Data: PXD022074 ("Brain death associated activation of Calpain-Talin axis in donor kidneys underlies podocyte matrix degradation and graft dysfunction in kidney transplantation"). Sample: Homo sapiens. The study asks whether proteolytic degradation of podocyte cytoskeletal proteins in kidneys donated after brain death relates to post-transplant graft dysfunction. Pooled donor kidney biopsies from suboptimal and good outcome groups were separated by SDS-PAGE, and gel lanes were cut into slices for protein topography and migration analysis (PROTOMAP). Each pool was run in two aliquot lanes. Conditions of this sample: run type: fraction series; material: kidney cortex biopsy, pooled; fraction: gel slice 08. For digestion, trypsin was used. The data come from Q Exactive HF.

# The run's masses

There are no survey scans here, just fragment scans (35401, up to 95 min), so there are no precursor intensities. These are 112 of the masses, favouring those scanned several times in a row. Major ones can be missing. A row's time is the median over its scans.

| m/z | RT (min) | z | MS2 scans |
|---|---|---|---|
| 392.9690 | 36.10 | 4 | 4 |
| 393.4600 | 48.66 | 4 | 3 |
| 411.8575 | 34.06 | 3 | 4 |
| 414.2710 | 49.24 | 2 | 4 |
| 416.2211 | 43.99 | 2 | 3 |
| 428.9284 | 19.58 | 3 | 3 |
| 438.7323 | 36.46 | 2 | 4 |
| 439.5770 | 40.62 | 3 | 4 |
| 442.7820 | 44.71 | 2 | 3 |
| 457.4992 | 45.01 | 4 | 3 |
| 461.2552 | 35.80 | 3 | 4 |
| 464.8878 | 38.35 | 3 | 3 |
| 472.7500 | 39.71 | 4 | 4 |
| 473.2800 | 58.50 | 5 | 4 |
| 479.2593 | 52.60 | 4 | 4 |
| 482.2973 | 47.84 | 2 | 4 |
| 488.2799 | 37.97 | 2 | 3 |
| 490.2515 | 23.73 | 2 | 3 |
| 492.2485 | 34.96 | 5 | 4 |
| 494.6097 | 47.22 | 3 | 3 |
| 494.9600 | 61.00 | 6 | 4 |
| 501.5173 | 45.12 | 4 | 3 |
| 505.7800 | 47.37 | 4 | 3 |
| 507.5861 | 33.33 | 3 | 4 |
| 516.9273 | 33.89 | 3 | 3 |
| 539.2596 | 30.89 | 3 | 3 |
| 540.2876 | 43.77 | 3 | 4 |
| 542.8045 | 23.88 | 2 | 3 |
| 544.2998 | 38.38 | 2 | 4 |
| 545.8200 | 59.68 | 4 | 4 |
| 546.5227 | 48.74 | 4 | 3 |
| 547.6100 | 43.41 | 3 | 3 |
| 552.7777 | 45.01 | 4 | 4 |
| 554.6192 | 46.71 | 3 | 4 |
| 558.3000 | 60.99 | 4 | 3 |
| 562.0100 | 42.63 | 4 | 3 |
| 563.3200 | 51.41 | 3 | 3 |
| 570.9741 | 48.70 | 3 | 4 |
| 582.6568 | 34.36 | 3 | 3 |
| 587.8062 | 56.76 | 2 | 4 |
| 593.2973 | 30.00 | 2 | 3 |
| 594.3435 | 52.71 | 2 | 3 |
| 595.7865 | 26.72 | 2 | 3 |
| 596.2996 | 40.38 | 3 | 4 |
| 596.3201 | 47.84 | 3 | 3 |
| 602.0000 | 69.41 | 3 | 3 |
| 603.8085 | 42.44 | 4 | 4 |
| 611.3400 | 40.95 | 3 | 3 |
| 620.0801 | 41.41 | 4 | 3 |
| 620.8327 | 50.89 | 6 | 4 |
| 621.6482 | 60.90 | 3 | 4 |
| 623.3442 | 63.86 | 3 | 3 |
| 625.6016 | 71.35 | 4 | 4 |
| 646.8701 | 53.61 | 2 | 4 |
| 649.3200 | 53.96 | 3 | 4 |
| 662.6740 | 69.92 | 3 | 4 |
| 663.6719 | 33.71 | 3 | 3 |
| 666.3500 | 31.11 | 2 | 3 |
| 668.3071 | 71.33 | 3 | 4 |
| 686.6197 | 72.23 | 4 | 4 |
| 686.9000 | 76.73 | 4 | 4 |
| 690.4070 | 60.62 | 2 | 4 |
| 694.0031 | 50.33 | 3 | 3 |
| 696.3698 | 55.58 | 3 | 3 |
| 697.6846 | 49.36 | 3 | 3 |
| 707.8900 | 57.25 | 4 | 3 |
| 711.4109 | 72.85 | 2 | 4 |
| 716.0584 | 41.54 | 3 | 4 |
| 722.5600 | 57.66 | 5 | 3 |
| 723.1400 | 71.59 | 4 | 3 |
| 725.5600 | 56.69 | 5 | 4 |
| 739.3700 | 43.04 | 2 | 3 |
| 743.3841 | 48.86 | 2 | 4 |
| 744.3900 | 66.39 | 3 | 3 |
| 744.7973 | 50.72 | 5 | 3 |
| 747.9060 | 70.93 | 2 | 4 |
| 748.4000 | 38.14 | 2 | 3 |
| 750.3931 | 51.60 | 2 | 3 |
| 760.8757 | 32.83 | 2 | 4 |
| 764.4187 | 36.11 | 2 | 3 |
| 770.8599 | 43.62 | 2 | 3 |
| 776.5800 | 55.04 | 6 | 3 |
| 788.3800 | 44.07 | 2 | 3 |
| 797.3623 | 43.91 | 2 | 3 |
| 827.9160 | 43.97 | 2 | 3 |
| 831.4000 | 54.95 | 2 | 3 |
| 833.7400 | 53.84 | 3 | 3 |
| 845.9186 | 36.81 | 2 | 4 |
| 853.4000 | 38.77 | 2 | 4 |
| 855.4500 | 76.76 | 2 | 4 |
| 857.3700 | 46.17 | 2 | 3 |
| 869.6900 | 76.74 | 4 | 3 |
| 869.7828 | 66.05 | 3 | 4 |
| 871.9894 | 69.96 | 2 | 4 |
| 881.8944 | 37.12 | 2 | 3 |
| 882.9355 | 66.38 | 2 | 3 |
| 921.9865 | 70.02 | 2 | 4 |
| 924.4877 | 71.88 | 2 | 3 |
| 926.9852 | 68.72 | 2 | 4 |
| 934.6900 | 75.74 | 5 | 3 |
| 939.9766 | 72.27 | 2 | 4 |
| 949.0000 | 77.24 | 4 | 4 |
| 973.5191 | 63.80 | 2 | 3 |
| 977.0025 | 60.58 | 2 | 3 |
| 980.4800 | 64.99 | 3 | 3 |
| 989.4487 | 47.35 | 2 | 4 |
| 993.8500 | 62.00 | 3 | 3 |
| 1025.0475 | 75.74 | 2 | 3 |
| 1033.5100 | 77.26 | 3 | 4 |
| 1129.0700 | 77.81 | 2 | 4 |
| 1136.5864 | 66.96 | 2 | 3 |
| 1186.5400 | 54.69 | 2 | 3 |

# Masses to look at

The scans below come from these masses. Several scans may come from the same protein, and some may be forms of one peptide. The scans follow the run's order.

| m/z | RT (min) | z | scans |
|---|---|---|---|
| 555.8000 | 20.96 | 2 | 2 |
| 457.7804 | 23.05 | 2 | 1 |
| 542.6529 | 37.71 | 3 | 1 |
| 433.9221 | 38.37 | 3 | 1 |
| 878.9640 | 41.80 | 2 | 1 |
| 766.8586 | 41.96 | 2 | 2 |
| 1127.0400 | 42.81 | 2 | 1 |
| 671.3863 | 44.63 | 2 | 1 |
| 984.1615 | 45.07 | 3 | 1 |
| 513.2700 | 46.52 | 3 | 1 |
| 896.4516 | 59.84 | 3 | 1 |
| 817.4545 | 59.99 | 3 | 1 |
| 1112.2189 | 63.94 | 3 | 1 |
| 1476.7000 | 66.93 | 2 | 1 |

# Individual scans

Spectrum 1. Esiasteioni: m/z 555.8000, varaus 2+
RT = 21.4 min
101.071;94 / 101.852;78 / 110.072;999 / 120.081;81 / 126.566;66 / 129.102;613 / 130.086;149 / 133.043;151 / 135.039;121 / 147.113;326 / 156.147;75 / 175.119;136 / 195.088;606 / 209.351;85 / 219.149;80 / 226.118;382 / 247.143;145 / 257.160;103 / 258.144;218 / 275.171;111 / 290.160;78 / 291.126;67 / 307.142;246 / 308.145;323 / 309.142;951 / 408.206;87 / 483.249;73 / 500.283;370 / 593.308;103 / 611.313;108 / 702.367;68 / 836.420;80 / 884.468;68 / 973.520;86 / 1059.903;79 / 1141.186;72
Best candidate: HGLTTTPQQK
Reliability: secure, 99%
From: FYVE, RhoGEF and PH domain-containing protein 4 (FGD4, Q96M96)
Interpreted peaks: imm. Q = 101.071, imm. H = 110.072, y1-H2O = 129.102, y1-NH3 = 130.086, y1 = 147.113, b2 = 195.088, int(PQ) = 226.118, y2-H2O = 257.160, y2-NH3 = 258.144, y2 = 275.171, b3-H2O = 290.160, y4-NH3 = 483.249, y4 = 500.283, b6-H2O = 593.308, b6 = 611.313, y6 = 702.367, b8 = 836.420, y9 = 973.520

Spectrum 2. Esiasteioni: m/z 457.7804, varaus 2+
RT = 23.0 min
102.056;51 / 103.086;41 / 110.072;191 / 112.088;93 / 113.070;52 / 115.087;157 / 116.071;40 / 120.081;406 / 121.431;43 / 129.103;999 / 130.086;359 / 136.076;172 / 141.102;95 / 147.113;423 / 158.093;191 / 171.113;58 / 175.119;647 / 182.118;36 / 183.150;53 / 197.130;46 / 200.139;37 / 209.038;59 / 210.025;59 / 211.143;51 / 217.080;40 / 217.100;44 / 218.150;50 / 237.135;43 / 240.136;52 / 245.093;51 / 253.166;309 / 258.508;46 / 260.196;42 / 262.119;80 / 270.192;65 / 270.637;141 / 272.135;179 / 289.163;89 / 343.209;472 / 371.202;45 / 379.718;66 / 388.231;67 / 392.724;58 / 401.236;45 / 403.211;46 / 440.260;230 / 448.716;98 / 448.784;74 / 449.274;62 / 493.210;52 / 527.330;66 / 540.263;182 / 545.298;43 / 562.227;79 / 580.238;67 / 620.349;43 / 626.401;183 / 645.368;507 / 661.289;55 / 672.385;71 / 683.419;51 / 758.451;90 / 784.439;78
Best candidate: LRGTVVGGR
Reliability: secure, 99%
From: E3 UFM1-protein ligase 1 (UFL1, O94874)
Interpreted peaks: imm. R-NH3 = 112.088, y1-NH3 = 158.093, y1 = 175.119, b2-NH3 = 253.166, b2 = 270.192, y3-NH3 = 272.135, y3 = 289.163, y4-NH3 = 371.202, y4 = 388.231, y8-NH3++ = 392.724, y8++ = 401.236, prec-NH3++ = 449.274, b5 = 527.330, b6 = 626.401, y7 = 645.368, b7 = 683.419, y8-NH3 = 784.439

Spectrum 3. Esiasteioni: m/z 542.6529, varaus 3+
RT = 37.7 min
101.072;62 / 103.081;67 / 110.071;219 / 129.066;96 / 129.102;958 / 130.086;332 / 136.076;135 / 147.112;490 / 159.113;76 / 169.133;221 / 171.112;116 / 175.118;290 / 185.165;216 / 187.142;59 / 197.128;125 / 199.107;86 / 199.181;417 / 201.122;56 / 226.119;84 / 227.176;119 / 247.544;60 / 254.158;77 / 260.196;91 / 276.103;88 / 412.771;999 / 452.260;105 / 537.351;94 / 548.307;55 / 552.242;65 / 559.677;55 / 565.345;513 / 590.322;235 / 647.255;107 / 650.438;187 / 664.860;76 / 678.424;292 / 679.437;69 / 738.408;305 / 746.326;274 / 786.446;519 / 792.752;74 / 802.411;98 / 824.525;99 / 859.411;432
Best candidate: KM[Oxidation]QGILDPRPTIIK
Reliability: probable, 90%
From: Gephyrin (GPHN, Q9NQX3)
Interpreted peaks: imm. Q = 101.072, y1-H2O = 129.102, y1-NH3 = 130.086, y1 = 147.112, y3++ = 187.142, y2 = 260.196, y7++ = 412.771, int(PRPT) = 452.260, int(PRPTI) = 565.345, int(PRPTII) = 678.424, b7-CH4SO = 738.408, b7 = 802.411, y7 = 824.525

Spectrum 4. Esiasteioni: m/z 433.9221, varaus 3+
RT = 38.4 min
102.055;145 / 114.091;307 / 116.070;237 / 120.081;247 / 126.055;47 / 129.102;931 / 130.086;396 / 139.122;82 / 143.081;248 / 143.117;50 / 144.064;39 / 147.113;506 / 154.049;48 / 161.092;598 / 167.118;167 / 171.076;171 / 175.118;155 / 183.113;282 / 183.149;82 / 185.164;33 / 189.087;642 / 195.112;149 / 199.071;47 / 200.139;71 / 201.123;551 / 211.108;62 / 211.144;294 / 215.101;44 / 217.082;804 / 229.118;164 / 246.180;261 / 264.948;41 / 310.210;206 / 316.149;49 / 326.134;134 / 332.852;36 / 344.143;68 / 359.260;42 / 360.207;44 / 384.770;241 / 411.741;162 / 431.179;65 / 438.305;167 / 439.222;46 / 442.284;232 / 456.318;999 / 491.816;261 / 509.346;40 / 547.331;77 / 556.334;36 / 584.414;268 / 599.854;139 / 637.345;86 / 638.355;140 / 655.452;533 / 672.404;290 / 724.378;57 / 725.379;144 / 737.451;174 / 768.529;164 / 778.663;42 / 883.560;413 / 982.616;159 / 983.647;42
Best candidate: TSEVDLAKPLVK
Reliability: secure, 99%
From: Programmed cell death 6-interacting protein (PDCD6IP, Q8WUM4)
Interpreted peaks: imm. E = 102.055, y1-H2O = 129.102, y1-NH3 = 130.086, y1 = 147.113, a2 = 161.092, b2-H2O = 171.076, int(PL-CO) = 183.149, b2 = 189.087, int(SE-H2O) = 199.071, int(AK) = 200.139, int(EV-CO) = 201.123, int(EV-H2O) = 211.108, int(PL) = 211.144, int(VD) = 215.101, int(SE) = 217.082, int(EV) = 229.118, y2 = 246.180, int(PLV) = 310.210, int(SEV) = 316.149, int(EVD-H2O) = 326.134, int(EVD) = 344.143, y3 = 359.260, y7++ = 384.770, int(SEVD) = 431.179, y4-H2O = 438.305, y8++ = 442.284, y4 = 456.318, y9++ = 491.816, y10-H2O++ = 547.331, y10++ = 556.334, y5 = 584.414, y11++ = 599.854, y6 = 655.452, y7 = 768.529, y8 = 883.560, y9 = 982.616

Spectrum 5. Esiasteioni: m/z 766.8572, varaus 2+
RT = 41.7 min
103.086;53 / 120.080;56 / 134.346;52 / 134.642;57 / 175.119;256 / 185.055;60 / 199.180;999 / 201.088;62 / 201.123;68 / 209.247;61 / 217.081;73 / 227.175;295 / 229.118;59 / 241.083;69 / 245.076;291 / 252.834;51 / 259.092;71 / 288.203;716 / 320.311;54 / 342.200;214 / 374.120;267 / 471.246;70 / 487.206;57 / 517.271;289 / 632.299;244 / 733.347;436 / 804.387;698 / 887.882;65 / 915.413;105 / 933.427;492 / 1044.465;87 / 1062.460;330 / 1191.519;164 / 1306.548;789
Best candidate: LLDEEEATDNDLR
Reliability: secure, 99%
From: Programmed cell death 6-interacting protein (PDCD6IP, Q8WUM4)
Interpreted peaks: y1 = 175.119, a2 = 199.180, int(EA) = 201.088, int(LD-CO) = 201.123, int(TD) = 217.081, b2 = 227.175, int(LD) = 229.118, int(EE-H2O) = 241.083, int(DE) = 245.076, int(EE) = 259.092, y2 = 288.203, b3 = 342.200, int(DEE) = 374.120, b4 = 471.246, int(LDEE) = 487.206, y4 = 517.271, y5 = 632.299, y6 = 733.347, y7 = 804.387, y8-H2O = 915.413, y8 = 933.427, y9-H2O = 1044.465, y9 = 1062.460, y10 = 1191.519, y11 = 1306.548

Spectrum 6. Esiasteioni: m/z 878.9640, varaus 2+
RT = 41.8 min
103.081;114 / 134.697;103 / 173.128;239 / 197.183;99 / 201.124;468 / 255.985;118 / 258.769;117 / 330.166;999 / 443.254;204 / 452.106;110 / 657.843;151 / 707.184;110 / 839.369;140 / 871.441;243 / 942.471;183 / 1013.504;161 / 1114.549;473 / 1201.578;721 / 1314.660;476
Best candidate: SLEIISTAASHSNSAIR
Reliability: secure, 99%
From: FYVE, RhoGEF and PH domain-containing protein 4 (FGD4, Q96M96)
Interpreted peaks: a2 = 173.128, b2 = 201.124, b3 = 330.166, b4 = 443.254, y13++ = 657.843, y8 = 871.441, y9 = 942.471, y10 = 1013.504, y11 = 1114.549, y12 = 1201.578, y13 = 1314.660

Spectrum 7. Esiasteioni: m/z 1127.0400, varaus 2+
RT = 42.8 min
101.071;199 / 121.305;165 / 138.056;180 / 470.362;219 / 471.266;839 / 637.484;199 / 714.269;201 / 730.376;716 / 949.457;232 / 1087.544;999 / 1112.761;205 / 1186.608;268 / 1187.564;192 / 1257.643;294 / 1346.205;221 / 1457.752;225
Best candidate: LNQPYC[Carbamidomethyl]GYAVGGSGVSATPAQR
Reliability: probable, 90%
From: NLR family member X1 (NLRX1, Q86UT6)
Interpreted peaks: imm. Q = 101.071, y4 = 471.266, y7 = 730.376, y19++ = 949.457, y12 = 1087.544, y13 = 1186.608, y14 = 1257.643

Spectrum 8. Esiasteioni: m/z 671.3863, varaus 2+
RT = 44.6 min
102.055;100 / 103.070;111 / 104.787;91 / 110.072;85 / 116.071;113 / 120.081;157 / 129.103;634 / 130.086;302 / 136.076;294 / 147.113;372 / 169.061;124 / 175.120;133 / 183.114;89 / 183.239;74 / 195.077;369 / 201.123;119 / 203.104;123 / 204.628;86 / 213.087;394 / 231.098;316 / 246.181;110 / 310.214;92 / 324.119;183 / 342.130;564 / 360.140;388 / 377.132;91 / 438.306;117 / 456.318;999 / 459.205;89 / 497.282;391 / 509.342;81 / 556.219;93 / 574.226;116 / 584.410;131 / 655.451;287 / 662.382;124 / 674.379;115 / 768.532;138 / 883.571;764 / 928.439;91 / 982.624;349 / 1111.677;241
Against scan 4, the neutral mass is about 42.01 Da heavier. The peaks in common include that scan's y1, y2, y4, y5, y6, y7, y8 and y9. Shifted by that mass: that scan's b2 to 231.098.
Best candidate: [Acetyl]-TSEVDLAKPLVK
Reliability: probable, 85%
From: Programmed cell death 6-interacting protein (PDCD6IP, Q8WUM4)
Interpreted peaks: imm. E = 102.055, a1 = 116.071, y1-H2O = 129.103, y1-NH3 = 130.086, y1 = 147.113, a2 = 203.104, b2-H2O = 213.087, b2 = 231.098, y2 = 246.181, int(PLV) = 310.214, b3-H2O = 342.130, b3 = 360.140, y4-H2O = 438.306, y4 = 456.318, b4 = 459.205, b5-H2O = 556.219, b5 = 574.226, y5 = 584.410, y6 = 655.451, prec-H2O++ = 662.382, y7 = 768.532, y8 = 883.571, y9 = 982.624, y10 = 1111.677

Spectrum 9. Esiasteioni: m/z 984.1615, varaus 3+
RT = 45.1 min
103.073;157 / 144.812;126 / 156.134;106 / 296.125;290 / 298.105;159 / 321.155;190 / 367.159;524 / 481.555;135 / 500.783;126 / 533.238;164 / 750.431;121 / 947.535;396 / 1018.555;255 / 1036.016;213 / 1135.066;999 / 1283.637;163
Best candidate: EPSAPSIPTPAYQSSPAGGHAPTPPTPAPR[Methyl]
Reliability: outside chance, 35%
From: Programmed cell death 6-interacting protein (PDCD6IP, Q8WUM4), if the peptide is right
Interpreted peaks: b3-H2O = 296.125, b4-H2O = 367.159, y10-H2O++ = 500.783, y9 = 947.535, y10 = 1018.555, y21++ = 1036.016, y23++ = 1135.066, y26++ = 1283.637

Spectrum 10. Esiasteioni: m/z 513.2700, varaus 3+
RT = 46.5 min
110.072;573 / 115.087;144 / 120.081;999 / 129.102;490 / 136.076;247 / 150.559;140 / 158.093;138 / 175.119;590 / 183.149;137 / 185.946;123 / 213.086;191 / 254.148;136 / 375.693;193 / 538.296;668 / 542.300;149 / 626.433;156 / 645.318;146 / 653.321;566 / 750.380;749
Best candidate: QDKAVFVPDIYSR
Reliability: probable, 90%
From: E3 UFM1-protein ligase 1 (UFL1, O94874)
Interpreted peaks: imm. F = 120.081, imm. Y = 136.076, y1-NH3 = 158.093, y1 = 175.119, int(PD) = 213.086, y6++ = 375.693, y4 = 538.296, b5 = 542.300, y5 = 653.321, y6 = 750.380

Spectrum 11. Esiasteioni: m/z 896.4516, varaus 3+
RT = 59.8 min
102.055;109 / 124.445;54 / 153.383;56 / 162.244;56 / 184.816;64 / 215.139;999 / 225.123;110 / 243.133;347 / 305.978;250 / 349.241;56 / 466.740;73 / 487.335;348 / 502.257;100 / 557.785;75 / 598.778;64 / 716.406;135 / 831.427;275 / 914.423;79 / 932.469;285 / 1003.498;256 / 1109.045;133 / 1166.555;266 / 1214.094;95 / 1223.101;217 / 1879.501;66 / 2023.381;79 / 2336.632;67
Best candidate: EILDESLRLLDEEEATDNDLRAK
Reliability: probable, 90%
From: Programmed cell death 6-interacting protein (PDCD6IP, Q8WUM4)
Interpreted peaks: a1 = 102.055, a2 = 215.139, b2-H2O = 225.123, b2 = 243.133, y8++ = 466.740, y4 = 487.335, y9++ = 502.257, y10-H2O++ = 557.785, y6 = 716.406, y7 = 831.427, y8 = 932.469, y9 = 1003.498, y19++ = 1109.045, y20++ = 1166.555, y21-H2O++ = 1214.094, y21++ = 1223.101

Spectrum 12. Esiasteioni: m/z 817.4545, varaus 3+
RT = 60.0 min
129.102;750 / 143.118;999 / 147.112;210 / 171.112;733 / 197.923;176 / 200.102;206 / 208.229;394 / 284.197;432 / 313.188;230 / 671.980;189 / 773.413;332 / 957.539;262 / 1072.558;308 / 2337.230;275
Best candidate: AVLAQLGC[Carbamidomethyl]PIKNLDALENAQAIK
Reliability: probable, 90%
From: NLR family member X1 (NLRX1, Q86UT6)
Interpreted peaks: y1-H2O = 129.102, a2 = 143.118, y1 = 147.112, b2 = 171.112, int(AQ) = 200.102, b3 = 284.197, int(LAQ) = 313.188, y7 = 773.413, y9 = 957.539, y10 = 1072.558

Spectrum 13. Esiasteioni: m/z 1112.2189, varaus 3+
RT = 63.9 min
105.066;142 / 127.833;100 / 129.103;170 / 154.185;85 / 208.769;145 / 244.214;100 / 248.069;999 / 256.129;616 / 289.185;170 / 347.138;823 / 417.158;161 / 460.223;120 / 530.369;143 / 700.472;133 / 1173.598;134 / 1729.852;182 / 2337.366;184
Best candidate: SC[Carbamidomethyl]VLFNC[Carbamidomethyl]AALASQIAAEQNLDNDEGLKIAAK
Reliability: uncertain, 60%
From: Programmed cell death 6-interacting protein (PDCD6IP, Q8WUM4), if the peptide is right
Interpreted peaks: y1-H2O = 129.103, b2 = 248.069, y3 = 289.185, b3 = 347.138, int(NC[Carbamidomethyl]AA) = 417.158, b4 = 460.223, y5 = 530.369, y7 = 700.472, y11 = 1173.598

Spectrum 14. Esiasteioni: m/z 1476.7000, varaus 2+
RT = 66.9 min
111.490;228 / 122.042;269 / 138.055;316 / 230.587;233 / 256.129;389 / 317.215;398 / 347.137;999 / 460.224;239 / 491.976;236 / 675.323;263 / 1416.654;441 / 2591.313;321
Best candidate: SC[Carbamidomethyl]VLFNC[Carbamidomethyl]AALASQIAAEQNLDNDEGLK isolated at M+1
Reliability: uncertain, 50%
Could also be: SC[Carbamidomethyl]VLFN[Deamidated]C[Carbamidomethyl]AALASQIAAEQNLDNDEGLK [outside chance, 5%]
From: Programmed cell death 6-interacting protein (PDCD6IP, Q8WUM4), if the peptide is right
Interpreted peaks (first sequence): y3 = 317.215, b3 = 347.137, b4 = 460.224, y6 = 675.323, y13 = 1416.654

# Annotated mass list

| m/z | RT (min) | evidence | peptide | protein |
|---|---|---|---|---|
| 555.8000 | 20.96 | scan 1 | HGLTTTPQQK | FGD4 |
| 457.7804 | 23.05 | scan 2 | LRGTVVGGR | UFL1 |
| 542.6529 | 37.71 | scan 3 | KM[Oxidation]QGILDPRPTIIK | GPHN |
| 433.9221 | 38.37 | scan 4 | TSEVDLAKPLVK | PDCD6IP |
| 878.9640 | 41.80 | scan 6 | SLEIISTAASHSNSAIR | FGD4 |
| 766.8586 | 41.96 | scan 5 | LLDEEEATDNDLR | PDCD6IP |
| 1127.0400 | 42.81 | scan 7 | LNQPYC[Carbamidomethyl]GYAVGGSGVSATPAQR | NLRX1 |
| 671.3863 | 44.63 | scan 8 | [Acetyl]-TSEVDLAKPLVK | PDCD6IP |
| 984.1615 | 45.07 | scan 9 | EPSAPSIPTPAYQSSPAGGHAPTPPTPAPR[Methyl] (only a guess) | PDCD6IP, if the peptide is right |
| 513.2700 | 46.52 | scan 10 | QDKAVFVPDIYSR | UFL1 |
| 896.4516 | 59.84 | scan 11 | EILDESLRLLDEEEATDNDLRAK | PDCD6IP |
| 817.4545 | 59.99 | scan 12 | AVLAQLGC[Carbamidomethyl]PIKNLDALENAQAIK | NLRX1 |
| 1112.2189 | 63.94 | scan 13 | SC[Carbamidomethyl]VLFNC[Carbamidomethyl]AALASQIAAEQNLDNDEGLKIAAK (uncertain) | PDCD6IP, if the peptide is right |
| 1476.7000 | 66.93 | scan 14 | SC[Carbamidomethyl]VLFNC[Carbamidomethyl]AALASQIAAEQNLDNDEGLK isolated at M+1 (uncertain) | PDCD6IP, if the peptide is right |

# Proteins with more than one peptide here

- Scans 1 and 6: 2 peptides of FYVE, RhoGEF and PH domain-containing protein 4 (FGD4, Q96M96). These scans cover residues 56-65 and 379-395 of its 766 residues.
- Scans 2 and 10: 2 peptides of E3 UFM1-protein ligase 1 (UFL1, O94874). These scans cover residues 230-251 of its 794 residues.
- Scans 4, 5, 8 and 11: 3 peptides of Programmed cell death 6-interacting protein (PDCD6IP, Q8WUM4). These scans cover residues 12-23 and 449-471 of its 868 residues. Scans 9, 13 and 14 may belong here too.
- Scans 7 and 12: 2 peptides of NLR family member X1 (NLRX1, Q86UT6). These scans cover residues 326-347 and 637-659 of its 975 residues.